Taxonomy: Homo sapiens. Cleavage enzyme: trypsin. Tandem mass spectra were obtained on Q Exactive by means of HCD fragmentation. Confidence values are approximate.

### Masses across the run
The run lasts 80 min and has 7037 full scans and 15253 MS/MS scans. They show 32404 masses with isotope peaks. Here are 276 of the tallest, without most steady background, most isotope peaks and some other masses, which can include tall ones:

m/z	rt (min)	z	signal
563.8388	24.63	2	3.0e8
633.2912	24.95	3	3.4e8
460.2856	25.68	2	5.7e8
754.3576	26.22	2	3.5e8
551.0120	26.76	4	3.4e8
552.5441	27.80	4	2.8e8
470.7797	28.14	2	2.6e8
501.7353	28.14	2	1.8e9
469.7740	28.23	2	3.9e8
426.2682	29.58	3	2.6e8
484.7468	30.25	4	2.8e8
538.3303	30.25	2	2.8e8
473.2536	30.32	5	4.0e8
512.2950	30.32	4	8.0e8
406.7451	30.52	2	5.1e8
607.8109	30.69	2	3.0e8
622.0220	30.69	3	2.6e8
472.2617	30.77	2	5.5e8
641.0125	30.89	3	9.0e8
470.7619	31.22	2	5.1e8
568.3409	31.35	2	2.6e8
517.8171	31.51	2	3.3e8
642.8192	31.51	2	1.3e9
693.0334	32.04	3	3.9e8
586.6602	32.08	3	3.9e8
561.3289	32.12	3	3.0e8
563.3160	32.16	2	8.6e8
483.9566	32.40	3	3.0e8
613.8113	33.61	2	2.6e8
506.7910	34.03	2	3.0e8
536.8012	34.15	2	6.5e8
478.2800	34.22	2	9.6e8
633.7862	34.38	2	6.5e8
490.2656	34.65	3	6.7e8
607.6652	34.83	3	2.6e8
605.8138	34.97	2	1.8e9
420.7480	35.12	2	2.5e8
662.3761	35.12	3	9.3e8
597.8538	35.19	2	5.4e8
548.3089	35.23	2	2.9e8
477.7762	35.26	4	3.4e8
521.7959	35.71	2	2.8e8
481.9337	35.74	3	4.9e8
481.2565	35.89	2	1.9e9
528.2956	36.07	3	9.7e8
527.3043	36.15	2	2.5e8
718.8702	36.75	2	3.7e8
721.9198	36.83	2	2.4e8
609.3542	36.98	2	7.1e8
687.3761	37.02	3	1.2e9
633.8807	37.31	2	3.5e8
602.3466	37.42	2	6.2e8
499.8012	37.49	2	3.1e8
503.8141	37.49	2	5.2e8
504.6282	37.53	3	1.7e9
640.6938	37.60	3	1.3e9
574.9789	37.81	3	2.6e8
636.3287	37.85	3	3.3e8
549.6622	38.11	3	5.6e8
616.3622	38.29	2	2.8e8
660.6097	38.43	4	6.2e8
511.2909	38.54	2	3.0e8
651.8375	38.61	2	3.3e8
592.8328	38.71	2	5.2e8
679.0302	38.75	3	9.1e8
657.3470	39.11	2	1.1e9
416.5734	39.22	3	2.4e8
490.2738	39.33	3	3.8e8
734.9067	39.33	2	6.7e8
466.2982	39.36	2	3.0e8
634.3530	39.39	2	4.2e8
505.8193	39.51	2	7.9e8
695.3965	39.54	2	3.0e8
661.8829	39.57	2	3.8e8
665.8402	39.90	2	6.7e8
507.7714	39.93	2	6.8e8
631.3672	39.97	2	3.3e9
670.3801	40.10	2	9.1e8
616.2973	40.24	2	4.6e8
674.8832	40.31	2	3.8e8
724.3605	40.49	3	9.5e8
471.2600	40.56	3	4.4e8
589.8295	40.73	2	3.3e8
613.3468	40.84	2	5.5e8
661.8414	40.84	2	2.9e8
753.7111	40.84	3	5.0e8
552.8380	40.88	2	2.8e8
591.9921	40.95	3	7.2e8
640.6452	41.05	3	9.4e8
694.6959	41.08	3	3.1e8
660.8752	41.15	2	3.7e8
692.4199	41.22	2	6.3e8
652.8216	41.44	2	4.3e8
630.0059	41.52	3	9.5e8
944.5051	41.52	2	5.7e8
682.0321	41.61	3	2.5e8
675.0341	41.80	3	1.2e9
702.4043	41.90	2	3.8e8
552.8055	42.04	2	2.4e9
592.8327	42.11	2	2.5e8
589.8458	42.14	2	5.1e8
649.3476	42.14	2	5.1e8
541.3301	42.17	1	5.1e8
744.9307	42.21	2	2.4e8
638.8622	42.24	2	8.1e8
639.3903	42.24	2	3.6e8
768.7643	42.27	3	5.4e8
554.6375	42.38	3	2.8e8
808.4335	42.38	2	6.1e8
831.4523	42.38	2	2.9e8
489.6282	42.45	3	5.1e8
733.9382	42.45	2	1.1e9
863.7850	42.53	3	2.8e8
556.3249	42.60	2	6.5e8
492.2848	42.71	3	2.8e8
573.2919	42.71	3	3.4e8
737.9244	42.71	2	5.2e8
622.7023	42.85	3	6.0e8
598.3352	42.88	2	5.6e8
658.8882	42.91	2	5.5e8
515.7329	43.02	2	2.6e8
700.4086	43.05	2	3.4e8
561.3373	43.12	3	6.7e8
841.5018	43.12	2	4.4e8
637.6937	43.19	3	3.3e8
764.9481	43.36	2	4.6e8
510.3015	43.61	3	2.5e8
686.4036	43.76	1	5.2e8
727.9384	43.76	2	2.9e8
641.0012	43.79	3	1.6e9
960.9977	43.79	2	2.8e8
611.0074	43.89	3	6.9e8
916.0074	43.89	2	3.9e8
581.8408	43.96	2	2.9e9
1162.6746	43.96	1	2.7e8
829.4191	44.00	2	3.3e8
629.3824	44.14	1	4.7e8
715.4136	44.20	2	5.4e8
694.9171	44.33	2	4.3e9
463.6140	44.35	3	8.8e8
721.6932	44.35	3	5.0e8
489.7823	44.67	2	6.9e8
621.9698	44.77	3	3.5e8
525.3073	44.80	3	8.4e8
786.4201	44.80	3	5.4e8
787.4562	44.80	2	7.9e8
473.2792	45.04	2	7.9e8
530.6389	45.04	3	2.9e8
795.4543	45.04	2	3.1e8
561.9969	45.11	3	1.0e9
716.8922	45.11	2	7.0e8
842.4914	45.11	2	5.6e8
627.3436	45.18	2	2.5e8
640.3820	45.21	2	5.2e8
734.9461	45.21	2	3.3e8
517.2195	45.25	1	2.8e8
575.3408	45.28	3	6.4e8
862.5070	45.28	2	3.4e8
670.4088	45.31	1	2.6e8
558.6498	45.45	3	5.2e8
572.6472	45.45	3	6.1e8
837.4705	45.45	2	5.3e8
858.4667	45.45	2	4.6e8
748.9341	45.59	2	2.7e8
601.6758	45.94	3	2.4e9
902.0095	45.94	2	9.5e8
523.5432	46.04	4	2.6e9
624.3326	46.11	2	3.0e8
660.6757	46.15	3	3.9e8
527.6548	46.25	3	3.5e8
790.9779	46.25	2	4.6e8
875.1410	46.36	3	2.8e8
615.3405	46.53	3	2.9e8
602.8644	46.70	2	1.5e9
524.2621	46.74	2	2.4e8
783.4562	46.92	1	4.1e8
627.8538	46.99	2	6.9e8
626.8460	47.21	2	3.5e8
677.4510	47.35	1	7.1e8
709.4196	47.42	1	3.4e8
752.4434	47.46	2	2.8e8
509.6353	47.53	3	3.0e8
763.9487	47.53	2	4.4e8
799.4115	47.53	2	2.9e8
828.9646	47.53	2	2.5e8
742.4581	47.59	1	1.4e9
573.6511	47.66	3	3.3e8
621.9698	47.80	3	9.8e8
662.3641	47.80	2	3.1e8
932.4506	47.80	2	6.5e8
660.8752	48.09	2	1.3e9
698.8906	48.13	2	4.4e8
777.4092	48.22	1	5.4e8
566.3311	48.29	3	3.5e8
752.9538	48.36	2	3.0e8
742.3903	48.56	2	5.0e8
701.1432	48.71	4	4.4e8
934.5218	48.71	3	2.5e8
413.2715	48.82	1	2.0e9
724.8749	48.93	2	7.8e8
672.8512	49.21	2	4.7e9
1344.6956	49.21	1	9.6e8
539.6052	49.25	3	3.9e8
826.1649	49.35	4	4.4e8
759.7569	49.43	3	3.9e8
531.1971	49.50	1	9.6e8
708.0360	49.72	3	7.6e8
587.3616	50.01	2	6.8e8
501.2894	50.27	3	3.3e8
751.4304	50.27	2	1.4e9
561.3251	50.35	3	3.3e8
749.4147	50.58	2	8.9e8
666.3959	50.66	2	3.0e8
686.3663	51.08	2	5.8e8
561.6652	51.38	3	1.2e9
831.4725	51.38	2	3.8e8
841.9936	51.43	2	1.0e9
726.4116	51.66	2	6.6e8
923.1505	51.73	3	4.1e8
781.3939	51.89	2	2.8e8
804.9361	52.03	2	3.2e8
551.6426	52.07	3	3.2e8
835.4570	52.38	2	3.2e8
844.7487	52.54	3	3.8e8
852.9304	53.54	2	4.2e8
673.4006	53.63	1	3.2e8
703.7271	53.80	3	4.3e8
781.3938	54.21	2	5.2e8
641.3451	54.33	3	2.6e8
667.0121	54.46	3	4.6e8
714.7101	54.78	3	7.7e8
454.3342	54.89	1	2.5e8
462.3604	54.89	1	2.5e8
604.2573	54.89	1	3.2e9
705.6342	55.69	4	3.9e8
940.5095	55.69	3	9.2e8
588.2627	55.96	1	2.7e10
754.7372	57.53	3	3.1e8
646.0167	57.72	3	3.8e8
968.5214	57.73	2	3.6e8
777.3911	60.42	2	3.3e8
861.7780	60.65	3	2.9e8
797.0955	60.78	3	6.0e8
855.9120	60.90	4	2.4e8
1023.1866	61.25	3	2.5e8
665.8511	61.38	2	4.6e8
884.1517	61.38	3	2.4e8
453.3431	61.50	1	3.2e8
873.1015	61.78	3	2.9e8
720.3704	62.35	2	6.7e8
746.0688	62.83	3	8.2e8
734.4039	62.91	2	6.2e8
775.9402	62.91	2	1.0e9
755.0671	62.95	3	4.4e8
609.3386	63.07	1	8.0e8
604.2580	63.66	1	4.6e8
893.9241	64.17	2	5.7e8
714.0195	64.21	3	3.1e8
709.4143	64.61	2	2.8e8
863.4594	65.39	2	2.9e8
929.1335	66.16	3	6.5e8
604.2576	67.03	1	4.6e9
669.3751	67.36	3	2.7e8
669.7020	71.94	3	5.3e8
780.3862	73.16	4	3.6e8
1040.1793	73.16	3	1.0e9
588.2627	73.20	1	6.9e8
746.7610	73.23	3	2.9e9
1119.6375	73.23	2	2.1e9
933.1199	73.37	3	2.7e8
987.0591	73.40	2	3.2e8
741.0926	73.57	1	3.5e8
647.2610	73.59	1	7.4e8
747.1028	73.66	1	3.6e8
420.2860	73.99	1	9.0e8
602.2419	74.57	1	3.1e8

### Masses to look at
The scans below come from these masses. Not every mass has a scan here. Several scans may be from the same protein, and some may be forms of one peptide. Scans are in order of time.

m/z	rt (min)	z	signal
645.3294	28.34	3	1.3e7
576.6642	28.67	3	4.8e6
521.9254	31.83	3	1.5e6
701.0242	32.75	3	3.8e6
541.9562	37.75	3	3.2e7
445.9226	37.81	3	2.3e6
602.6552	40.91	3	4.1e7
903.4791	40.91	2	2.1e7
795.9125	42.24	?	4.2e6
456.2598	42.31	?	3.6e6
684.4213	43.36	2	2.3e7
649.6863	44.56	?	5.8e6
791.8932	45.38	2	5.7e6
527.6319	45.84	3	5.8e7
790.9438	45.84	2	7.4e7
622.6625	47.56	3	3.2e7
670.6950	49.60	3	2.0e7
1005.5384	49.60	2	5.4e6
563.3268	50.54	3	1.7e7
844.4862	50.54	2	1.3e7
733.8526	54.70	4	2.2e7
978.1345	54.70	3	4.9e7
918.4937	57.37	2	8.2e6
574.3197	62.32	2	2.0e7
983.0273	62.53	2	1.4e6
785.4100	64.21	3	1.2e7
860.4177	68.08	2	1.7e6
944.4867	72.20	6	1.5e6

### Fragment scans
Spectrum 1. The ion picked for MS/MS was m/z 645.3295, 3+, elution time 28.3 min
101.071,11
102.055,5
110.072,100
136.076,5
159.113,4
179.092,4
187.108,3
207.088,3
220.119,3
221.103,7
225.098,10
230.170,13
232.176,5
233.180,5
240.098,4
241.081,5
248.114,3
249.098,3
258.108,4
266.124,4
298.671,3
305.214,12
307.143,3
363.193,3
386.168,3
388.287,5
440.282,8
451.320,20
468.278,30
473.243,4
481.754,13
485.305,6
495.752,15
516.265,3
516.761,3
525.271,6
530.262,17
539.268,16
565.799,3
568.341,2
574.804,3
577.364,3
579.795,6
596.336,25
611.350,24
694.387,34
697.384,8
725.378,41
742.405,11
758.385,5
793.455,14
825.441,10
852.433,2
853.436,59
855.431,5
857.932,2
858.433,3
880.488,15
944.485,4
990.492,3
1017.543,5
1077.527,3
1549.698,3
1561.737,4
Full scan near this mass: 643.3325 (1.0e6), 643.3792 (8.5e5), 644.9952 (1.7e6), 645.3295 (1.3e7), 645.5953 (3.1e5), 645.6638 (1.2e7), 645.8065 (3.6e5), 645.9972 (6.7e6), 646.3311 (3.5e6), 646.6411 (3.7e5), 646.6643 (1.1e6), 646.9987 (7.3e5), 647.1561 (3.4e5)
Peptide: (+304.21)-YQEQHSVM(+15.99)C(+57.02)K(+304.21)
Match confidence: 0.99
Close rivals: n/a
Protein: Peroxisomal biogenesis factor 19 (PEX19, P40855)
Explained peaks:
Q immonium: 101.071
E immonium: 102.055
H immonium: 110.072
Y immonium: 136.076
int SV-CO: 159.113
int SV: 187.108
int HS-H2O: 207.088
int HS: 225.098
int QE-H2O: 240.098
int QE: 258.108
int QH: 266.124
whole tag: 305.214
int QEQ: 386.168
a1+: 440.282
y1+: 451.320
b1+: 468.278
b5++: 495.752
b6-H2O++: 530.262
b6++: 539.268
a2+: 568.341
b7-H2O++: 579.795
b2+: 596.336
y2+: 611.350
y3-CH4SO+: 694.387
a3+: 697.384
b3+: 725.378
y3+: 758.385
y4-CH4SO+: 793.455
a4+: 825.441
b4+: 853.436
y5-CH4SO+: 880.488
y5+: 944.485
b5+: 990.492
y6-CH4SO+: 1017.543
b6+: 1077.527

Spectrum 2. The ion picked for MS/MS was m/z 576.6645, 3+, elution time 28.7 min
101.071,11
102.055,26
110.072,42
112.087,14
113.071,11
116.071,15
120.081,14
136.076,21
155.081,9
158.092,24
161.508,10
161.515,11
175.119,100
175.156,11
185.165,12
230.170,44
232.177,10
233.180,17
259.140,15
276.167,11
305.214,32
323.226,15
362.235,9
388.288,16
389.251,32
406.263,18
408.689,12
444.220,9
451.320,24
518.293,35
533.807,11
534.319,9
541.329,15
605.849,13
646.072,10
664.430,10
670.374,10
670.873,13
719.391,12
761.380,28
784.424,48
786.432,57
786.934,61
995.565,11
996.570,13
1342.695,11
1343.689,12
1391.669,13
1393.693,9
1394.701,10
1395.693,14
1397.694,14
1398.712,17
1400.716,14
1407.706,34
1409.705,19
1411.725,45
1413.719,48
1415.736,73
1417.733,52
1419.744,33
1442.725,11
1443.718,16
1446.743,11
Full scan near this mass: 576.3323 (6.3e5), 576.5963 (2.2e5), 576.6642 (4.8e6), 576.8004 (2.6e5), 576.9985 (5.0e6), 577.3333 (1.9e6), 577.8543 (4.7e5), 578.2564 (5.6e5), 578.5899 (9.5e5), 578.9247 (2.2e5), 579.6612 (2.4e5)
Peptide: (+304.21)-TK(+304.21)ENEELTR
Match confidence: 0.99
Close rivals: n/a
Protein: Transforming acidic coiled-coil-containing protein 3 (TACC3, Q9Y6A5)
Explained peaks:
E immonium: 102.055
R-NH3 immonium: 112.087
y1-NH3+: 158.092
y1+: 175.119
y2-NH3+: 259.140
y2+: 276.167
whole tag: 305.214
y3+: 389.251
b1+: 406.263
y4+: 518.293
b4++: 541.329
b5++: 605.849
b6++: 670.374
b6++ iso1: 670.873
y6+: 761.380

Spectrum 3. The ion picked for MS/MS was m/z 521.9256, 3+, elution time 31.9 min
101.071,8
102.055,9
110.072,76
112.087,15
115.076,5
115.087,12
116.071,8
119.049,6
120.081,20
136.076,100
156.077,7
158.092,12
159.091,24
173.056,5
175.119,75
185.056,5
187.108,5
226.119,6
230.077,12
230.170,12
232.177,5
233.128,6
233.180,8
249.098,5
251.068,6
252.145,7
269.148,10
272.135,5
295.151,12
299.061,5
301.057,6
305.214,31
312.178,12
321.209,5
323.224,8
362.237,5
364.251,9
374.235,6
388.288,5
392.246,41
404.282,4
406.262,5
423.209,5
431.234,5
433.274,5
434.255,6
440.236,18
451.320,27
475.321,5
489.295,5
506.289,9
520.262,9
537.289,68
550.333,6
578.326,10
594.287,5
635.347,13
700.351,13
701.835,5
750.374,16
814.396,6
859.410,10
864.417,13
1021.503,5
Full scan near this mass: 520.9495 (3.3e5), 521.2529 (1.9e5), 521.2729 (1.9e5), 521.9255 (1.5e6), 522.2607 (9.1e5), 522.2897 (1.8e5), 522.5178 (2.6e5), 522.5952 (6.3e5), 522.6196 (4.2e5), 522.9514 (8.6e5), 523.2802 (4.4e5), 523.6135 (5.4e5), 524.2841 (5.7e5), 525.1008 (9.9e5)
Peptide: (+304.21)-SWGN(+0.98)NYPQHR
Match confidence: 0.99
Close rivals: n/a
Protein: RNA guanine-N7 methyltransferase activating subunit (RAMAC, Q9BTL3) (or a close relative)
Explained peaks:
Q immonium: 101.071
H immonium: 110.072
R-NH3 immonium: 112.087
Y immonium: 136.076
y1-NH3+: 158.092
W immonium: 159.091
int GN(+0.98): 173.056
y1+: 175.119
int PQ: 226.119
int N(+0.98)N: 230.077
y4++: 269.148
y2-NH3+: 295.151
whole tag: 305.214
y2+: 312.178
a1+: 364.251
b1+: 392.246
y3-NH3+: 423.209
y3+: 440.236
y4-NH3+: 520.262
y4+: 537.289
a2+: 550.333
b2+: 578.326
b3+: 635.347
y5+: 700.351
b4+: 750.374
y6+: 814.396
b5+: 864.417

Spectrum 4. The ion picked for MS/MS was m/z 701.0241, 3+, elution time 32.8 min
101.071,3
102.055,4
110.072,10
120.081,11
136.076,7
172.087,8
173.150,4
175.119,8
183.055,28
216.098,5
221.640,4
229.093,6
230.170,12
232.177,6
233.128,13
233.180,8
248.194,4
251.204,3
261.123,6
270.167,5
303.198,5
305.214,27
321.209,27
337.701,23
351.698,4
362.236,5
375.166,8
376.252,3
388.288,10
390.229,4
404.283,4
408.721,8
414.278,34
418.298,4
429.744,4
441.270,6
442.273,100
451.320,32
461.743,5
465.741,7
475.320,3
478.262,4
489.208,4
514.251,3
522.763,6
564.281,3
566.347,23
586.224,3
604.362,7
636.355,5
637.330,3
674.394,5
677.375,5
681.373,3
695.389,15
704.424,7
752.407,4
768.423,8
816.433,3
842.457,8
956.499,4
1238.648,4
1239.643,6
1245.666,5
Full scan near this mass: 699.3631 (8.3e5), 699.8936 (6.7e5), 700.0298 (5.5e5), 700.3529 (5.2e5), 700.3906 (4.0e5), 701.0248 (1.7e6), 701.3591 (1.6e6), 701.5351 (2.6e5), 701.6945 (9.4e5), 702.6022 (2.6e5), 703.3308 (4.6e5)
Peptide: (+304.21)-HPYNNNTNFEDK(+304.21)
Match confidence: 0.99
Close rivals: n/a
Protein: Zinc finger ZZ-type and EF-hand domain-containing protein 1 (ZZEF1, O43149)
Explained peaks:
E immonium: 102.055
H immonium: 110.072
F immonium: 120.081
Y immonium: 136.076
int NT: 216.098
b1++: 221.640
int NN: 229.093
int PY-CO: 233.128
int PY: 261.123
b2++: 270.167
whole tag: 305.214
b3++: 351.698
int PYN: 375.166
b4++: 408.721
a1+: 414.278
b1+: 442.273
y1+: 451.320
b5++: 465.741
int PYNN: 489.208
b6-NH3++: 514.251
b6++: 522.763
b7-H2O++: 564.281
y2+: 566.347
a3+: 674.394
y3-H2O+: 677.375
y3+: 695.389
b4+: 816.433
y4+: 842.457
y5+: 956.499

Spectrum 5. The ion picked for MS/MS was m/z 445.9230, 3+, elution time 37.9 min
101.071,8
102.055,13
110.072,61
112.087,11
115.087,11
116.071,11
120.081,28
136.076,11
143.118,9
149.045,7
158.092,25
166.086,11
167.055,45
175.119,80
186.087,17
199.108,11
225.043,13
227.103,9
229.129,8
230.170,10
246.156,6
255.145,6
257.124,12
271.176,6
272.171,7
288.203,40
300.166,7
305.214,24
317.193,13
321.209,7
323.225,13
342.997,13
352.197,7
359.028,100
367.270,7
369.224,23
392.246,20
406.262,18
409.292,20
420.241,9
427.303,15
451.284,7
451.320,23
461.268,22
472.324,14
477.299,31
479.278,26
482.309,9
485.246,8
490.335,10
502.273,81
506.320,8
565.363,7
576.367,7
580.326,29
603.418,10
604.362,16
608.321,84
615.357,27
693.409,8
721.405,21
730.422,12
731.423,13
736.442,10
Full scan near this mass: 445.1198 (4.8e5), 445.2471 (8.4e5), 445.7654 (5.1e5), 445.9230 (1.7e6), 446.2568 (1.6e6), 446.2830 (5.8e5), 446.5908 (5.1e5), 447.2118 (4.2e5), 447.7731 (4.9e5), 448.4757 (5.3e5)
Peptide: (+304.21)-SSELLGQAAR
Match confidence: 0.99
Close rivals: n/a
Protein: BLOC-1-related complex subunit 7 (BORCS7, Q96B45)
Explained peaks:
Q immonium: 101.071
E immonium: 102.055
R-NH3 immonium: 112.087
y1-NH3+: 158.092
y1+: 175.119
y2-NH3+: 229.129
y2+: 246.156
int GQA: 257.124
y3-NH3+: 300.166
whole tag: 305.214
y3+: 317.193
b1+: 392.246
y8-H2O++: 420.241
a2+: 451.284
b2-H2O+: 461.268
b2+: 479.278
y5-NH3+: 485.246
y5+: 502.273
a3+: 580.326
b3+: 608.321
y6+: 615.357
a4+: 693.409
b4+: 721.405

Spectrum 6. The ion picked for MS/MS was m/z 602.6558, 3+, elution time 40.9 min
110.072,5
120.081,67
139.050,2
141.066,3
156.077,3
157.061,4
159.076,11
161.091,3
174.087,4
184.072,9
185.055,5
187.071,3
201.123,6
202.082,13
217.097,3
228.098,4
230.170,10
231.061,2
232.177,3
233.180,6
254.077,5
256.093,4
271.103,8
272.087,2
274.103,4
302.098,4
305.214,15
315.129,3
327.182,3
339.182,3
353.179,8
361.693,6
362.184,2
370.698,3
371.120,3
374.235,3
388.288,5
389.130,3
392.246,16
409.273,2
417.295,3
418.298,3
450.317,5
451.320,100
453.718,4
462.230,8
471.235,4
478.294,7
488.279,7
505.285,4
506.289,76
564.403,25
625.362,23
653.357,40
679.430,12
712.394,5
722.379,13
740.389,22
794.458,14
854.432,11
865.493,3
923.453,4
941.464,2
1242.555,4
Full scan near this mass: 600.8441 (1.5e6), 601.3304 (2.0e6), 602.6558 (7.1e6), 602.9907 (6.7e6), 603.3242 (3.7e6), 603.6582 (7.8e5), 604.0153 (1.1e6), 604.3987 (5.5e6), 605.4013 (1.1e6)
Peptide: (+304.21)-SNFSNSADDIK(+304.21)
Match confidence: 0.99
Close rivals: n/a
Protein: Chromobox protein homolog 5 (CBX5, P45973)
Explained peaks:
F immonium: 120.081
int SA-H2O: 141.066
int SA: 159.076
int SN-CO: 174.087
int SN-H2O: 184.072
int AD: 187.071
int SN: 202.082
int DD: 231.061
int SAD-H2O: 256.093
int SAD: 274.103
int ADD: 302.098
whole tag: 305.214
int SADD: 389.130
b1+: 392.246
y1+: 451.320
a2+: 478.294
b2-H2O+: 488.279
b2+: 506.289
y2+: 564.403
a3+: 625.362
b3+: 653.357
y3+: 679.430
a4+: 712.394
b4-H2O+: 722.379
b4+: 740.389
y4+: 794.458
b5+: 854.432
y5+: 865.493
b6-H2O+: 923.453
b6+: 941.464
b9+: 1242.555

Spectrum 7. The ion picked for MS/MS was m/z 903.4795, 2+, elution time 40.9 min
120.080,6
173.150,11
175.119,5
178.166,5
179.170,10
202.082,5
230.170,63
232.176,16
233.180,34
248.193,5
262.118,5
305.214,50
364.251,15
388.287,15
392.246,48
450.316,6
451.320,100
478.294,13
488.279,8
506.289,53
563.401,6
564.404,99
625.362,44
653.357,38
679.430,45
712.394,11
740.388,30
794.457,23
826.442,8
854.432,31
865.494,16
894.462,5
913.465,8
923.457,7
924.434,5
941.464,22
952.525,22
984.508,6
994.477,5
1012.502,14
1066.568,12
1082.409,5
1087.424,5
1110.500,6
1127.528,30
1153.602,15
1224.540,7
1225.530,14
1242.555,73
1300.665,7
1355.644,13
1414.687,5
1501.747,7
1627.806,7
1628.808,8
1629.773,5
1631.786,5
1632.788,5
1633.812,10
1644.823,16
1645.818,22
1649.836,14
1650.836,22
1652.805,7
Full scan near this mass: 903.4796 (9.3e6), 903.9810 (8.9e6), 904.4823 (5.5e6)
The same neutral mass as scan 6, in a different charge state and at about the same time. Recurring here: that scan's b5+, b6+, b9+, y1+, y2+, y3+, y4+ and y5+.
Peptide: (+304.21)-SNFSNSADDIK(+304.21)
Match confidence: 0.99
Close rivals: n/a
Protein: Chromobox protein homolog 5 (CBX5, P45973)
Explained peaks:
F immonium: 120.080
int SN: 202.082
int NF: 262.118
whole tag: 305.214
a1+: 364.251
b1+: 392.246
y1+: 451.320
a2+: 478.294
b2-H2O+: 488.279
b2+: 506.289
y2+: 564.404
a3+: 625.362
b3+: 653.357
y3+: 679.430
a4+: 712.394
b4+: 740.388
y4+: 794.457
a5+: 826.442
b5+: 854.432
y5+: 865.494
a6+: 913.465
b6-H2O+: 923.457
b6-NH3+: 924.434
b6+: 941.464
y6+: 952.525
a7+: 984.508
b7+: 1012.502
y7+: 1066.568
b8-NH3+: 1110.500
b8+: 1127.528
y8+: 1153.602
b9-H2O+: 1224.540
b9-NH3+: 1225.530
b9+: 1242.555
y9+: 1300.665
b10+: 1355.644

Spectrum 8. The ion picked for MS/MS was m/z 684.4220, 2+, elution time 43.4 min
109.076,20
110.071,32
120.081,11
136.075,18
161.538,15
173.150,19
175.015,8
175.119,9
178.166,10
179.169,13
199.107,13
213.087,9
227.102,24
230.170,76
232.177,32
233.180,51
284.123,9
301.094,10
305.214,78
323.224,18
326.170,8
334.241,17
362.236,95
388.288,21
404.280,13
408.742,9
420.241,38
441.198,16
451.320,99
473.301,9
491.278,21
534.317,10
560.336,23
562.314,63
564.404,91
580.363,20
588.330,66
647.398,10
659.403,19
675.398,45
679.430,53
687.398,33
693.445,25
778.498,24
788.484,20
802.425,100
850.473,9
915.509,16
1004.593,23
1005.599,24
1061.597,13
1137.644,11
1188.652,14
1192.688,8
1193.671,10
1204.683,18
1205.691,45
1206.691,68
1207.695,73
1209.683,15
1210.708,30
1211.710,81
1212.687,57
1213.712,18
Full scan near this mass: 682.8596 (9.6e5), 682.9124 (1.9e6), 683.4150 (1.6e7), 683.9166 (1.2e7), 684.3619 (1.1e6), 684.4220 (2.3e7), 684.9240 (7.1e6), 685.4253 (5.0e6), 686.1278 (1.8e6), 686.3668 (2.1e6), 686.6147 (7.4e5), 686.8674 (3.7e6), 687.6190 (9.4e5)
Peptide: (+304.21)-ADAIEIK(+304.21)
Match confidence: 0.75
Close rivals: (+304.21)-VSSPIEK(+304.21) (0.10); (+304.21)-DAAIEIK(+304.21) (0.05)
Protein: Nebulin (NEB, P20929), if the peptide is right
Explained peaks for the leading candidate:
whole tag: 305.214
y1+: 451.320
b2+: 491.278
a3+: 534.317
b3+: 562.314
y2+: 564.404
b4+: 675.398
y3+: 693.445

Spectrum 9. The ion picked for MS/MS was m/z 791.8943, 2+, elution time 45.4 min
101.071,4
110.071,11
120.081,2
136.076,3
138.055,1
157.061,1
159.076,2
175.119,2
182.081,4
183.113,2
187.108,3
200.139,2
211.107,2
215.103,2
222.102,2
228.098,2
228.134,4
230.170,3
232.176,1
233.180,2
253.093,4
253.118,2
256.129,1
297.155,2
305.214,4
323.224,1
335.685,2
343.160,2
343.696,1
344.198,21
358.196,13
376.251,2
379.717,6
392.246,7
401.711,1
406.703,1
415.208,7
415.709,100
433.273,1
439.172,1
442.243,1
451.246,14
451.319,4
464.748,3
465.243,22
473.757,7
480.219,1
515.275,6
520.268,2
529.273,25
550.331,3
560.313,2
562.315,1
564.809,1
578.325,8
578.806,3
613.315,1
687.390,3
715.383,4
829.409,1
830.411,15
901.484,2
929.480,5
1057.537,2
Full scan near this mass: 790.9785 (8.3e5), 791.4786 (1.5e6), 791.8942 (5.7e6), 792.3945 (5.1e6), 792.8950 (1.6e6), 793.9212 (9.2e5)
Peptide: (+304.21)-SWHDVQVSSAY
Match confidence: 0.99
Close rivals: n/a
Protein: Tumor protein D54 (TPD52L2, O43399)
Explained peaks:
Q immonium: 101.071
H immonium: 110.071
Y immonium: 136.076
y1+: 182.081
y2+: 253.118
whole tag: 305.214
int DVQ: 343.160
b1+: 392.246
int WHD: 439.172
b5++: 465.243
int HDVQ: 480.219
b6-H2O++: 520.268
b6++: 529.273
a2+: 550.331
b2-H2O+: 560.313
b2+: 578.325
b7++: 578.806
b8-H2O++: 613.315
a3+: 687.390
b3+: 715.383
b4+: 830.411
a5+: 901.484
b5+: 929.480
b6+: 1057.537

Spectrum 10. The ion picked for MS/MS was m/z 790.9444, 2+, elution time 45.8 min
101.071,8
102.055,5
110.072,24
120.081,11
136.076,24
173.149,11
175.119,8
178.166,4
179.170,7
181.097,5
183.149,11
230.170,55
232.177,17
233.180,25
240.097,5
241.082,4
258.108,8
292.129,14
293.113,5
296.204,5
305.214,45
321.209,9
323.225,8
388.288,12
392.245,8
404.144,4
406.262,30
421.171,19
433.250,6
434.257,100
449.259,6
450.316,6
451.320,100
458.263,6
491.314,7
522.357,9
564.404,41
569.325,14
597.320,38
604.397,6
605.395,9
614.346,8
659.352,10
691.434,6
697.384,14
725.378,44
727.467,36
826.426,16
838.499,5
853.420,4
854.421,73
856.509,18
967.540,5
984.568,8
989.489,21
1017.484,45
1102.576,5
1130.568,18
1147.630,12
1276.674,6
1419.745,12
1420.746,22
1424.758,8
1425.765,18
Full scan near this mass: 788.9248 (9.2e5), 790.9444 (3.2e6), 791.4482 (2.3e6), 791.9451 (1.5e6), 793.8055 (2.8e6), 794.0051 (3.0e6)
Peptide: (+304.21)-EYQEYLK(+304.21)
Match confidence: 0.99
Close rivals: n/a
Protein: RNA guanine-N7 methyltransferase activating subunit (RAMAC, Q9BTL3) (or a close relative)
Explained peaks:
Q immonium: 101.071
E immonium: 102.055
Y immonium: 136.076
int QE-H2O: 240.097
int QE: 258.108
int YQ: 292.129
int EY: 293.113
whole tag: 305.214
a1+: 406.262
int YQE: 421.171
b1+: 434.257
y1+: 451.320
y2+: 564.404
a2+: 569.325
b2+: 597.320
a3+: 697.384
b3+: 725.378
y3+: 727.467
a4+: 826.426
y4-H2O+: 838.499
b4+: 854.421
y4+: 856.509
y5-NH3+: 967.540
y5+: 984.568
a5+: 989.489
b5+: 1017.484
a6+: 1102.576
b6+: 1130.568
y6+: 1147.630

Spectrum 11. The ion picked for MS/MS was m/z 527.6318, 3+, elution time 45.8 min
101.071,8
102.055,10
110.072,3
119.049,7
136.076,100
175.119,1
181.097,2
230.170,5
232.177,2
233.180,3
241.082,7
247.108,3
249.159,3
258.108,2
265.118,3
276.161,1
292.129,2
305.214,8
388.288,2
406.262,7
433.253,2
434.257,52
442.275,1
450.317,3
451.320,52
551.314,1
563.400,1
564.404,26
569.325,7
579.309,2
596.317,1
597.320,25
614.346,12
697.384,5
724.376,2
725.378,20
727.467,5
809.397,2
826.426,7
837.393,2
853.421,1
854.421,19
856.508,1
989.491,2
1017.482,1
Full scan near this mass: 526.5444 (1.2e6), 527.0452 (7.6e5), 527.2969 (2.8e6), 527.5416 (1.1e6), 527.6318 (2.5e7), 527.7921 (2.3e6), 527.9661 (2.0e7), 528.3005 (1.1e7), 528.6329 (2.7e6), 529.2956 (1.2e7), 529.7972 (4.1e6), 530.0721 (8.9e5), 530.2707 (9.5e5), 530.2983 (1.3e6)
The same neutral mass as scan 10, in a different charge state and at about the same time. The peaks in common include scan 10's b2+, b3+, b4+, b5+, y1+, y2+, y3+ and y4+.
Peptide: (+304.21)-EYQEYLK(+304.21)
Match confidence: 0.99
Close rivals: n/a
Protein: RNA guanine-N7 methyltransferase activating subunit (RAMAC, Q9BTL3) (or a close relative)
Explained peaks:
Q immonium: 101.071
E immonium: 102.055
Y immonium: 136.076
int QE: 258.108
int YQ: 292.129
whole tag: 305.214
a1+: 406.262
b1+: 434.257
y1+: 451.320
y2+: 564.404
a2+: 569.325
b2-H2O+: 579.309
b2+: 597.320
a3+: 697.384
b3+: 725.378
y3+: 727.467
a4+: 826.426
b4-NH3+: 837.393
b4+: 854.421
y4+: 856.508
a5+: 989.491
b5+: 1017.482

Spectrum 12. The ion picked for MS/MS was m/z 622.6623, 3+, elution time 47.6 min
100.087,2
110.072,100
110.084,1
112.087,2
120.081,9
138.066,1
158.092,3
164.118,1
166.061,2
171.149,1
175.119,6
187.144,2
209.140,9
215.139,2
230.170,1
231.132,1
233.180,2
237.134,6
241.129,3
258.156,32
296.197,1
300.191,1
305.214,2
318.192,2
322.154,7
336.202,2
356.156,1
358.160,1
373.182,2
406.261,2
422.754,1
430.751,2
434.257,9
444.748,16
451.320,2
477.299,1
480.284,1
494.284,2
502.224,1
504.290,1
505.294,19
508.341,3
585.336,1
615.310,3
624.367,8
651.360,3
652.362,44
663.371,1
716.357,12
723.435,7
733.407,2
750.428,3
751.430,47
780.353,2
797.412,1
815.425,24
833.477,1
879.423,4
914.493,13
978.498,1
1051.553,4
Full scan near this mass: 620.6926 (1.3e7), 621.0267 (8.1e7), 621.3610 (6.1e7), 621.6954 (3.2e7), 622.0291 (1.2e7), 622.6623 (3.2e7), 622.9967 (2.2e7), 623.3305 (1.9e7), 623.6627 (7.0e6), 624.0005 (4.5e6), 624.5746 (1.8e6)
Peptide: (+304.21)-EAFVHVVTLEDM(+15.99)R
Match confidence: 0.99
Close rivals: n/a
Protein: RNA-binding protein 12 (RBM12, Q9NTZ6)
Explained peaks:
H immonium: 110.072
R-NH3 immonium: 112.087
F immonium: 120.081
y1-NH3+: 158.092
y1+: 175.119
int TL-CO: 187.144
int VH-CO: 209.140
int TL: 215.139
int VH: 237.134
y2-CH4SO+: 258.156
int VVT: 300.191
whole tag: 305.214
y2+: 322.154
int VHV: 336.202
int LED: 358.160
y3-CH4SO+: 373.182
a1+: 406.261
b1+: 434.257
b5++: 444.748
a2+: 477.299
b6++: 494.284
y4-CH4SO+: 502.224
b2+: 505.294
b8-H2O++: 585.336
y5-CH4SO+: 615.310
a3+: 624.367
b3+: 652.362
y6-CH4SO+: 716.357
a4+: 723.435
b4+: 751.430
y6+: 780.353
y7-CH4SO+: 815.425
y7+: 879.423
y8-CH4SO+: 914.493
y8+: 978.498
y9-CH4SO+: 1051.553

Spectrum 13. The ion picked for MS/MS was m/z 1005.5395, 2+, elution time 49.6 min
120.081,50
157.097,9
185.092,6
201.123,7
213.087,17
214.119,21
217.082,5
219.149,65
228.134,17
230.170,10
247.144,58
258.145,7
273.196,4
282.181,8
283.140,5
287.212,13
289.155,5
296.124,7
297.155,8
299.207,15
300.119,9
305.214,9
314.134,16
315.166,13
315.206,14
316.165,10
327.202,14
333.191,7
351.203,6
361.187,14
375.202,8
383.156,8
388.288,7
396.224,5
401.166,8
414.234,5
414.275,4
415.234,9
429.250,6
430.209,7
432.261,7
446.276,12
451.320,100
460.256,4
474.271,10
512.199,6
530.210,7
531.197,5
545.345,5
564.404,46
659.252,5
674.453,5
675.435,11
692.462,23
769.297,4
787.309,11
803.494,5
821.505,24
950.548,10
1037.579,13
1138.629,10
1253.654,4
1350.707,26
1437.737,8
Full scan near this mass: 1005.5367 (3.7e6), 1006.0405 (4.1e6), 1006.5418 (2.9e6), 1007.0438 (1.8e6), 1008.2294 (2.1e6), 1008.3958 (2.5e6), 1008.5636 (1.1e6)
Peptide: VFVGGLSPDTSEEQIK(+304.21)
Match confidence: 0.99
Close rivals: n/a
Protein: Heterogeneous nuclear ribonucleoprotein D-like (HNRNPDL, O14979)
Explained peaks:
F immonium: 120.081
int VG: 157.097
int SP: 185.092
int LS: 201.123
int PD: 213.087
int VGG: 214.119
int DT: 217.082
a2+: 219.149
int GGL: 228.134
b2+: 247.144
int GLS: 258.145
int PDT-H2O: 296.124
int SPD: 300.119
whole tag: 305.214
int PDT: 314.134
int GGLS: 315.166
int VGGL: 327.202
int FVGG: 361.187
int SPDT: 401.166
a5+: 432.261
y1+: 451.320
b5+: 460.256
int PDTSE: 530.210
y2+: 564.404
int PDTSEE: 659.252
y3-H2O+: 674.453
y3-NH3+: 675.435
y3+: 692.462
y4-H2O+: 803.494
y4+: 821.505
y5+: 950.548
y6+: 1037.579
y7+: 1138.629
y8+: 1253.654
y9+: 1350.707
y10+: 1437.737

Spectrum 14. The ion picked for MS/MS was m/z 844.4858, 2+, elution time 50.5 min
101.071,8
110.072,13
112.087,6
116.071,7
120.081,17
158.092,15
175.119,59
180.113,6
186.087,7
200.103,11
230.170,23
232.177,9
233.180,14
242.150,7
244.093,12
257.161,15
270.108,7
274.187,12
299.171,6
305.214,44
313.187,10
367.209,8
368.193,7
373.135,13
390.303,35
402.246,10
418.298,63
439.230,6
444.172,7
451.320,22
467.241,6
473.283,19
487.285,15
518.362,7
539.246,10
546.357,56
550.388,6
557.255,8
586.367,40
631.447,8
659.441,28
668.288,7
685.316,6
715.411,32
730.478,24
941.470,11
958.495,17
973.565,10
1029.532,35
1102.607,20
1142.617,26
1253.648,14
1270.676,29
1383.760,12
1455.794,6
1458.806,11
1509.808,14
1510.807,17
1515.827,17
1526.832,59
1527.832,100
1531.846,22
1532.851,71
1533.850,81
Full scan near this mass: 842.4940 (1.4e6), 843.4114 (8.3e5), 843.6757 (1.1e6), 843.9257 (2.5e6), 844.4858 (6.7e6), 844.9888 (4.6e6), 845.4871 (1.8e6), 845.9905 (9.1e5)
Peptide: (+304.21)-LQLANEEIAQVR
Match confidence: 0.99
Close rivals: n/a
Protein: Transforming acidic coiled-coil-containing protein 3 (TACC3, Q9Y6A5)
Explained peaks:
Q immonium: 101.071
R-NH3 immonium: 112.087
y1-NH3+: 158.092
y1+: 175.119
int AN: 186.087
int AQ: 200.103
int QL: 242.150
int NE: 244.093
y2-NH3+: 257.161
y2+: 274.187
int LAN: 299.171
whole tag: 305.214
int QLA: 313.187
int NEE: 373.135
a1+: 390.303
y3+: 402.246
b1+: 418.298
int ANEE: 444.172
y4+: 473.283
a2+: 518.362
b2+: 546.357
y5+: 586.367
a3+: 631.447
b3+: 659.441
y6+: 715.411
b4+: 730.478
y8-NH3+: 941.470
y8+: 958.495
b6+: 973.565
y9+: 1029.532
b7+: 1102.607
y10+: 1142.617
y11-NH3+: 1253.648
y11+: 1270.676

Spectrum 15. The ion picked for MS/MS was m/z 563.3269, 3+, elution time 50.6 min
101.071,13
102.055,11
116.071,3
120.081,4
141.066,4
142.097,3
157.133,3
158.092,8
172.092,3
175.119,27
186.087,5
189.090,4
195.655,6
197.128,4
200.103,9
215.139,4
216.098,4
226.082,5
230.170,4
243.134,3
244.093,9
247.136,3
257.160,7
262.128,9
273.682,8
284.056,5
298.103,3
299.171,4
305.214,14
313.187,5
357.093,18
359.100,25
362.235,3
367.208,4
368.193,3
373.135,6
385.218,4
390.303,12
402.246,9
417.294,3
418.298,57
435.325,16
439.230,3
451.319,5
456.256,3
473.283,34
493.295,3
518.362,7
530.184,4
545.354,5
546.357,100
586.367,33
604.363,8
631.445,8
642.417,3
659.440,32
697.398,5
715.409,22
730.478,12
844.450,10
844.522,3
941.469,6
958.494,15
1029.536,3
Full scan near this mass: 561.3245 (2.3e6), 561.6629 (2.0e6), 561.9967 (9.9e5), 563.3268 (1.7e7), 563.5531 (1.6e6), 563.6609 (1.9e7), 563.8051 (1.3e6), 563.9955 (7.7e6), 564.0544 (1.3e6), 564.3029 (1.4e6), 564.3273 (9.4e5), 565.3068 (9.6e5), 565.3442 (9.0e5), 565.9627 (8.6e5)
Same neutral mass as scan 14, at another charge and at about the same time. Recurring here: that scan's b4+, y1+, y3+, y4+, y5+, y6+, y8+ and y9+.
Peptide: (+304.21)-LQLANEEIAQVR
Match confidence: 0.99
Close rivals: n/a
Protein: Transforming acidic coiled-coil-containing protein 3 (TACC3, Q9Y6A5)
Explained peaks:
Q immonium: 101.071
E immonium: 102.055
y1-NH3+: 158.092
y1+: 175.119
int AN: 186.087
int AQ: 200.103
int EI-CO: 215.139
int NE-CO: 216.098
int NE-H2O: 226.082
int EI: 243.134
int NE: 244.093
y2-NH3+: 257.160
int LAN: 299.171
whole tag: 305.214
int QLA: 313.187
int NEE: 373.135
y3-NH3+: 385.218
a1+: 390.303
y3+: 402.246
b1+: 418.298
y4-NH3+: 456.256
y4+: 473.283
a2+: 518.362
b2+: 546.357
y5+: 586.367
a3+: 631.445
b3-NH3+: 642.417
b3+: 659.440
y6-H2O+: 697.398
y6+: 715.409
b4+: 730.478
y7+: 844.450
b5+: 844.522
y8-NH3+: 941.469
y8+: 958.494
y9+: 1029.536

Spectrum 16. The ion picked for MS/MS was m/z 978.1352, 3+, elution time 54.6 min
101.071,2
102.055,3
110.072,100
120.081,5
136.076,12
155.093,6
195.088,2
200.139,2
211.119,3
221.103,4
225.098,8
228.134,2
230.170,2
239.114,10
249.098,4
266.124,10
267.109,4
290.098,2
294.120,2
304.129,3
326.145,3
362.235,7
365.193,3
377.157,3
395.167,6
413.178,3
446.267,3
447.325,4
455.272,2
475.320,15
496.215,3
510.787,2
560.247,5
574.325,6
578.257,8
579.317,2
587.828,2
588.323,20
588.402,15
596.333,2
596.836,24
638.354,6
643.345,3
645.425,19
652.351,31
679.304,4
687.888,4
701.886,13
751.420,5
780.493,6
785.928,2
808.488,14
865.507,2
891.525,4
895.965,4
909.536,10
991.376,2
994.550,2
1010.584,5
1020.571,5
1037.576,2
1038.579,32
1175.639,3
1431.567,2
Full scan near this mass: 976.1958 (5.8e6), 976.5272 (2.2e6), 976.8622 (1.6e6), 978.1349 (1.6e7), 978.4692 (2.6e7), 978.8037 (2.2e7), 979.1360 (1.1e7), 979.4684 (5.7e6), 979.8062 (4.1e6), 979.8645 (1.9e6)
Peptide: (+304.21)-GILGYTEHQVVSSDFNSDTHSSTF
Match confidence: 0.99
Close rivals: n/a
Protein: Glyceraldehyde-3-phosphate dehydrogenase (GAPDH, P04406)
Explained peaks:
Q immonium: 101.071
E immonium: 102.055
H immonium: 110.072
F immonium: 120.081
Y immonium: 136.076
int QV-CO: 200.139
int TH-CO: 211.119
int TH-H2O: 221.103
int HS: 225.098
int QV: 228.134
int TH: 239.114
int EH-H2O: 249.098
int HQ: 266.124
int EH: 267.109
int SSD: 290.098
int THS: 326.145
b1+: 362.235
int HQV: 365.193
int EHQ-H2O: 377.157
int EHQ: 395.167
int THSS: 413.178
a2+: 447.325
b2+: 475.320
int TEHQ: 496.215
y5-H2O+: 560.247
y5+: 578.257
b8-H2O++: 579.317
b8++: 588.323
b3+: 588.402
b9-H2O++: 643.345
b4+: 645.425
b9++: 652.351
y6+: 679.304
b10++: 701.886
b11++: 751.420
a5+: 780.493
b12-H2O++: 785.928
b5+: 808.488
b6-H2O+: 891.525
b14++: 895.965
b6+: 909.536
a7+: 1010.584
b7-H2O+: 1020.571
b7+: 1038.579
b8+: 1175.639
y13+: 1431.567

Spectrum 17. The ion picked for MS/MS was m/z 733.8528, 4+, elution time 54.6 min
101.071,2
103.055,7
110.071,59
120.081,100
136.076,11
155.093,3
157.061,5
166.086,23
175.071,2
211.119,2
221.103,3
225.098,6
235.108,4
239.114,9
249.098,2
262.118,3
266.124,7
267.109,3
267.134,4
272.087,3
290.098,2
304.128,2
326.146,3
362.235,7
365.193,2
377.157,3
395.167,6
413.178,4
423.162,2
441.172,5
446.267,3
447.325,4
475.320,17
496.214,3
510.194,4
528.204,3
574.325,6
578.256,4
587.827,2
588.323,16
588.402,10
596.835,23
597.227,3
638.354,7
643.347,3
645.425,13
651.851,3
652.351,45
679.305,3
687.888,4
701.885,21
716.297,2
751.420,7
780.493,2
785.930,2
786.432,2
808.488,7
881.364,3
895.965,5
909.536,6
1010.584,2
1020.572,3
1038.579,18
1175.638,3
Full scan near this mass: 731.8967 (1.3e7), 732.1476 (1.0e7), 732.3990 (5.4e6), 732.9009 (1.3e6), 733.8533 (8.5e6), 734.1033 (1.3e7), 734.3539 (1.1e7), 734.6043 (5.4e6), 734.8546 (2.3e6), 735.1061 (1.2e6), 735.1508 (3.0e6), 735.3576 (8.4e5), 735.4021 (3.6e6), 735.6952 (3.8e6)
The same neutral mass as scan 16, in a different charge state and at about the same time. Recurring here: scan 16's b8+, b8++, b9++, b10++, b11++, b14++, y5+ and y6+.
Peptide: (+304.21)-GILGYTEHQVVSSDFNSDTHSSTF
Match confidence: 0.99
Close rivals: n/a
Protein: Glyceraldehyde-3-phosphate dehydrogenase (GAPDH, P04406)
Explained peaks:
Q immonium: 101.071
H immonium: 110.071
F immonium: 120.081
Y immonium: 136.076
int SS-H2O: 157.061
y1+: 166.086
int SS: 175.071
int TH-CO: 211.119
int TH-H2O: 221.103
int HS: 225.098
int TH: 239.114
int EH-H2O: 249.098
int FN: 262.118
int HQ: 266.124
int EH: 267.109
y2+: 267.134
int SSD-H2O: 272.087
int SSD: 290.098
int THS: 326.146
b1+: 362.235
int HQV: 365.193
int EHQ-H2O: 377.157
int EHQ: 395.167
int THSS: 413.178
int SDTH: 441.172
a2+: 447.325
b2+: 475.320
int TEHQ: 496.214
y5+: 578.256
b8++: 588.323
b3+: 588.402
b9-H2O++: 643.347
b4+: 645.425
b9++: 652.351
y6+: 679.305
b10++: 701.885
b11++: 751.420
a5+: 780.493
b12-H2O++: 785.930
b12-H2O++ iso1: 786.432
b5+: 808.488
y8+: 881.364
b14++: 895.965
b6+: 909.536
a7+: 1010.584
b7-H2O+: 1020.572
b7+: 1038.579
b8+: 1175.638

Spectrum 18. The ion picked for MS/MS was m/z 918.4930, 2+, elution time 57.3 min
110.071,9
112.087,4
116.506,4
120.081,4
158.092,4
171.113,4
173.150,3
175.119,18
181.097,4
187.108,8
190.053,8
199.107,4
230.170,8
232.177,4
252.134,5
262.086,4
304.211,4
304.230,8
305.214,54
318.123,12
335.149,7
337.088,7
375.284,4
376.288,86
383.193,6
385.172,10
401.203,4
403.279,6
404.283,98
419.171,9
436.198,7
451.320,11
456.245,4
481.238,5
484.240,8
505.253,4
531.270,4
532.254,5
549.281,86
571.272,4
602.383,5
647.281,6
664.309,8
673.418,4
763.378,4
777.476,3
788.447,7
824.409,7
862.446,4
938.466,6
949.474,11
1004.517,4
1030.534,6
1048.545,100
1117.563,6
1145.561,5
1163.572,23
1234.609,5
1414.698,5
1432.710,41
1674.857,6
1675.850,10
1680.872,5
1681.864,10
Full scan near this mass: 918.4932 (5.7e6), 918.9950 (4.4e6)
Peptide: (+304.21)-VPTAN(+0.98)VSVVDLTC(+57.02)R
Match confidence: 0.99
Close rivals: n/a
Protein: Glyceraldehyde-3-phosphate dehydrogenase (GAPDH, P04406)
Explained peaks:
R-NH3 immonium: 112.087
y1-NH3+: 158.092
int PT-CO: 171.113
y1+: 175.119
int PT-H2O: 181.097
int VS: 187.108
int PT: 199.107
int TC(+57.02): 262.086
whole tag: 305.214
y2-NH3+: 318.123
y2+: 335.149
a1+: 376.288
int PTAN(+0.98): 385.172
int N(+0.98)VSV: 401.203
b1+: 404.283
y3-NH3+: 419.171
y3+: 436.198
int PTAN(+0.98)V: 484.240
y4-H2O+: 531.270
y4-NH3+: 532.254
y4+: 549.281
int PTAN(+0.98)VS: 571.272
b3+: 602.383
y5-NH3+: 647.281
y5+: 664.309
b4+: 673.418
y6+: 763.378
b5+: 788.447
y7+: 862.446
y8+: 949.474
y9-H2O+: 1030.534
y9+: 1048.545
y10-H2O+: 1145.561
y10+: 1163.572
y11+: 1234.609
y13-H2O+: 1414.698
y13+: 1432.710

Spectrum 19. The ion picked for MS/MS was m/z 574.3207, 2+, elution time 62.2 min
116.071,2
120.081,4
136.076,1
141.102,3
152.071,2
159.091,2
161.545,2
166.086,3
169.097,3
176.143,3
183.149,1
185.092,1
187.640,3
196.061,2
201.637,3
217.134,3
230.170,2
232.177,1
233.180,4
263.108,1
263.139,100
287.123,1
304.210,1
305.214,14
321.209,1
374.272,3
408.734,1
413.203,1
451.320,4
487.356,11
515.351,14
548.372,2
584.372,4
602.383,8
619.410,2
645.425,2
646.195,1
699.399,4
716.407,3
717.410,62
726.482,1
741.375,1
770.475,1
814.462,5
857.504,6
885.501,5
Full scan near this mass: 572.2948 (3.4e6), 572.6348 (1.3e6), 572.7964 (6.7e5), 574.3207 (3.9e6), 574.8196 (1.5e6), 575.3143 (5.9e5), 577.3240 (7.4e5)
Peptide: (+304.21)-PLSDPAPF
Match confidence: 0.99
Close rivals: n/a
Protein: Tumor protein D54 (TPD52L2, O43399)
Explained peaks:
F immonium: 120.081
int PA-CO: 141.102
y1+: 166.086
int PA: 169.097
y2+: 263.139
whole tag: 305.214
a1+: 374.272
int LSDP: 413.203
a2+: 487.356
b2+: 515.351
b3-H2O+: 584.372
b3+: 602.383
b4-H2O+: 699.399
b4+: 717.410
b5+: 814.462
a6+: 857.504
b6+: 885.501

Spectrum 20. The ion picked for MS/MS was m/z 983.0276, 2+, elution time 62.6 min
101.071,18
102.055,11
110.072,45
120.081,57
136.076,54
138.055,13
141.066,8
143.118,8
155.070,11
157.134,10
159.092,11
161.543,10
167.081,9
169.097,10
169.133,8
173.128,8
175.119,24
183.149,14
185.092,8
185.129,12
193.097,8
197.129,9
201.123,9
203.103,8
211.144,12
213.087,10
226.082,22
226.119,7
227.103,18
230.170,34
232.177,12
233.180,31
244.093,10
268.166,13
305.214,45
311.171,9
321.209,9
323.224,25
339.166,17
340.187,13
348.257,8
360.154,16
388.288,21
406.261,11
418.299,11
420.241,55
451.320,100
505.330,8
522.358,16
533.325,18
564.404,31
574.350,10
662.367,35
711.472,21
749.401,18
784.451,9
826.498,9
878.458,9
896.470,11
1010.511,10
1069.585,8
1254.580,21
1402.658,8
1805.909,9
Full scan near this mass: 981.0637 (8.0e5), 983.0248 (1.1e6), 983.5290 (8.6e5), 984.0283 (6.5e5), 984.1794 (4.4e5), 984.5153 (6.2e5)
Peptide: (+304.21)-DLESFNEDFLK(+304.21)
Match confidence: 0.99
Close rivals: n/a
Protein: N-alpha-acetyltransferase 16, NatA auxiliary subunit (NAA16, Q6N069)
Explained peaks:
E immonium: 102.055
F immonium: 120.081
whole tag: 305.214
b1+: 420.241
y1+: 451.320
a2+: 505.330
b2+: 533.325
y2+: 564.404
b3+: 662.367
y3+: 711.472
b4+: 749.401
y4+: 826.498
b5-H2O+: 878.458
b5+: 896.470
b6+: 1010.511
y6+: 1069.585
b8+: 1254.580

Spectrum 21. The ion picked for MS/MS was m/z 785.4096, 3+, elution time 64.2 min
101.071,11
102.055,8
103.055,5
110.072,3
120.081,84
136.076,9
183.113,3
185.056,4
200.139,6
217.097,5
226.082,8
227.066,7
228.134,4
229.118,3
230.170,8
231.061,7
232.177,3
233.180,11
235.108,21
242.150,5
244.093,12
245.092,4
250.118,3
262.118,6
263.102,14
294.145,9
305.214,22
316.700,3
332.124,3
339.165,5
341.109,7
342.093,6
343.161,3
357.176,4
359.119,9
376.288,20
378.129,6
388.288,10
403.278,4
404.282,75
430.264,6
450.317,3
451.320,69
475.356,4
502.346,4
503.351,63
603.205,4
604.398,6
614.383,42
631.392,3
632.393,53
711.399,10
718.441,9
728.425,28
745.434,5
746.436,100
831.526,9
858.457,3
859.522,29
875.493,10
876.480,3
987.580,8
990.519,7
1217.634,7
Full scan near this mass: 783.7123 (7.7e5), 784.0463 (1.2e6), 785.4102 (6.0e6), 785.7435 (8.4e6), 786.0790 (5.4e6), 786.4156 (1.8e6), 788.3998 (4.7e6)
Peptide: (+304.21)-VVENLQDDFDFNYK(+304.21)
Match confidence: 0.99
Close rivals: n/a
Protein: Signal transducer and activator of transcription 3 (STAT3, P40763)
Explained peaks:
Q immonium: 101.071
E immonium: 102.055
F immonium: 120.081
Y immonium: 136.076
int NL-CO: 200.139
int EN-H2O: 226.082
int NL: 228.134
int VE: 229.118
int DD: 231.061
int DF-CO: 235.108
int LQ: 242.150
int EN: 244.093
int FN: 262.118
int DF: 263.102
whole tag: 305.214
int ENL-H2O: 339.165
int VEN: 343.161
int ENL: 357.176
int QDD: 359.119
a1+: 376.288
int DDF: 378.129
b1+: 404.282
y1+: 451.320
a2+: 475.356
b2+: 503.351
a3+: 604.398
y2+: 614.383
b3+: 632.393
y3-NH3+: 711.399
a4+: 718.441
y3+: 728.425
b4+: 746.436
a5+: 831.526
b5+: 859.522
y4+: 875.493
b6+: 987.580
y5+: 990.519
b8+: 1217.634

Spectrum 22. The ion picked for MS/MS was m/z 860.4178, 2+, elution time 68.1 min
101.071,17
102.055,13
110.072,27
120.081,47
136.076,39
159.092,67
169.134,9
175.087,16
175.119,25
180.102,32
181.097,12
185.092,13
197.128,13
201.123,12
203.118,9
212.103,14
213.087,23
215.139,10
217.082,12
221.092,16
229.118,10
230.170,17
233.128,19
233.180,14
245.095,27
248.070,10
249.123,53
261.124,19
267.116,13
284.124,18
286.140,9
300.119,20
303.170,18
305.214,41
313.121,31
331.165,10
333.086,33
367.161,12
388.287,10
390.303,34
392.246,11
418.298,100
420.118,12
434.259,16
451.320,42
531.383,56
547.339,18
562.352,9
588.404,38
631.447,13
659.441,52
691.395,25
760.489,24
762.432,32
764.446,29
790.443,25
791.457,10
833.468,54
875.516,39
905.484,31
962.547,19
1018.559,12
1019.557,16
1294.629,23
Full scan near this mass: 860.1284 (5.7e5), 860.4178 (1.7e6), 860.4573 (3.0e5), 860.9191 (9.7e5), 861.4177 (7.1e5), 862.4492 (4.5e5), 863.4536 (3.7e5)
Peptide: (+304.21)-IIGATDSC(+57.02)GDLM(+15.99)F
Match confidence: 0.99
Close rivals: n/a
Protein: Chromobox protein homolog 5 (CBX5, P45973)
Explained peaks:
F immonium: 120.081
y2-CH4SO+: 249.123
int GDL: 286.140
whole tag: 305.214
y2+: 313.121
int C(+57.02)GD: 333.086
a1+: 390.303
b1+: 418.298
int DSC(+57.02)G: 420.118
b2+: 531.383
b3+: 588.404
a4+: 631.447
b4+: 659.441
b5+: 760.489
b6+: 875.516
b7+: 962.547
b10+: 1294.629

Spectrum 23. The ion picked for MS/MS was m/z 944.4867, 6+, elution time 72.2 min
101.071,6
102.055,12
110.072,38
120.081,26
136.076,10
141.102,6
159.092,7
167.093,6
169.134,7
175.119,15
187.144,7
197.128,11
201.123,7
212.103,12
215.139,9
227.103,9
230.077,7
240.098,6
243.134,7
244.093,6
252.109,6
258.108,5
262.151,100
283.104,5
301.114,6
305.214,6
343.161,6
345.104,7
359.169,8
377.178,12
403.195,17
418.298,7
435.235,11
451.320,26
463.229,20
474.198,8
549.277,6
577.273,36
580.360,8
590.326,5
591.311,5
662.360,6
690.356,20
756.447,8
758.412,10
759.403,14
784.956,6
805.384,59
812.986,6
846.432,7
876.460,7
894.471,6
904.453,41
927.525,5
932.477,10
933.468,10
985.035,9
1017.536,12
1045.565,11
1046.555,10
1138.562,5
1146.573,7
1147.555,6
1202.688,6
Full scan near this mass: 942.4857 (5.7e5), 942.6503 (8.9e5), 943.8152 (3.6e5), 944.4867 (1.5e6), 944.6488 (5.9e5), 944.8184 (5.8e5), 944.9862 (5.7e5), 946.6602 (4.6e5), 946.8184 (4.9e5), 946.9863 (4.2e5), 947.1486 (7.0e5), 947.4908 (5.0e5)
Peptide: no peptide assigned

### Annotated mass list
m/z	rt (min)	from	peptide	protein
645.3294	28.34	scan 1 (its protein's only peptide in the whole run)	(+304.21)-YQEQHSVM(+15.99)C(+57.02)K(+304.21)	PEX19 (rests on one peptide)
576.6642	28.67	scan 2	(+304.21)-TK(+304.21)ENEELTR	TACC3
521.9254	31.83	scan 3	(+304.21)-SWGN(+0.98)NYPQHR	RAMAC (or a close relative)
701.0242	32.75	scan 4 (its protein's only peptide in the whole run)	(+304.21)-HPYNNNTNFEDK(+304.21)	ZZEF1 (rests on one peptide)
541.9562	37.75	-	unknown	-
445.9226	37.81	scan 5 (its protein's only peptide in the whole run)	(+304.21)-SSELLGQAAR	BORCS7 (rests on one peptide)
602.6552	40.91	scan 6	(+304.21)-SNFSNSADDIK(+304.21)	CBX5
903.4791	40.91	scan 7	(+304.21)-SNFSNSADDIK(+304.21)	CBX5
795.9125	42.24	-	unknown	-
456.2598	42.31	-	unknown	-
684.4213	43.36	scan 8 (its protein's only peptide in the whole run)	(+304.21)-ADAIEIK(+304.21) (uncertain)	NEB, if the peptide is right (rests on one peptide)
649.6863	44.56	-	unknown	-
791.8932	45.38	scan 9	(+304.21)-SWHDVQVSSAY	TPD52L2
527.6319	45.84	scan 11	(+304.21)-EYQEYLK(+304.21)	RAMAC (or a close relative)
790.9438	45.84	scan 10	(+304.21)-EYQEYLK(+304.21)	RAMAC (or a close relative)
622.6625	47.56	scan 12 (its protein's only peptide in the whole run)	(+304.21)-EAFVHVVTLEDM(+15.99)R	RBM12 (rests on one peptide)
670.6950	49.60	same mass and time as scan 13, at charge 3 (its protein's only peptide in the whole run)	VFVGGLSPDTSEEQIK(+304.21)	HNRNPDL (rests on one peptide)
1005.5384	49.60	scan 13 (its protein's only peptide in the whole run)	VFVGGLSPDTSEEQIK(+304.21)	HNRNPDL (rests on one peptide)
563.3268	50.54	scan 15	(+304.21)-LQLANEEIAQVR	TACC3
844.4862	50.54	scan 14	(+304.21)-LQLANEEIAQVR	TACC3
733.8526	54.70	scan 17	(+304.21)-GILGYTEHQVVSSDFNSDTHSSTF	GAPDH
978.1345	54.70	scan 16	(+304.21)-GILGYTEHQVVSSDFNSDTHSSTF	GAPDH
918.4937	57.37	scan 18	(+304.21)-VPTAN(+0.98)VSVVDLTC(+57.02)R	GAPDH
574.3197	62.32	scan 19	(+304.21)-PLSDPAPF	TPD52L2
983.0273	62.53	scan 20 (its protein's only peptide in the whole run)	(+304.21)-DLESFNEDFLK(+304.21)	NAA16 (rests on one peptide)
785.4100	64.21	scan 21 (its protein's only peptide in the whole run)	(+304.21)-VVENLQDDFDFNYK(+304.21)	STAT3 (rests on one peptide)
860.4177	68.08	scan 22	(+304.21)-IIGATDSC(+57.02)GDLM(+15.99)F	CBX5
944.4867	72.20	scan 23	unknown	-

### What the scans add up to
- Scans 2, 14 and 15: 2 peptides of Transforming acidic coiled-coil-containing protein 3 (TACC3, Q9Y6A5). These scans cover residues 775-786 and 818-826 of its 838 residues.
- Scans 3, 10 and 11: 2 peptides of RNA guanine-N7 methyltransferase activating subunit (RAMAC, Q9BTL3). These scans cover residues 25-31 and 86-95 of its 118 residues. Each could also come from a close relative.
- Scans 6, 7 and 22: 2 peptides of Chromobox protein homolog 5 (CBX5, P45973). These scans cover residues 92-102 and 126-138 of its 191 residues.
- Scans 9 and 19: 2 peptides of Tumor protein D54 (TPD52L2, O43399). These scans cover residues 96-106 and 199-206 of its 206 residues.
- Scans 16, 17 and 18: 2 peptides of Glyceraldehyde-3-phosphate dehydrogenase (GAPDH, P04406). These scans cover residues 235-248 and 272-295 of its 335 residues.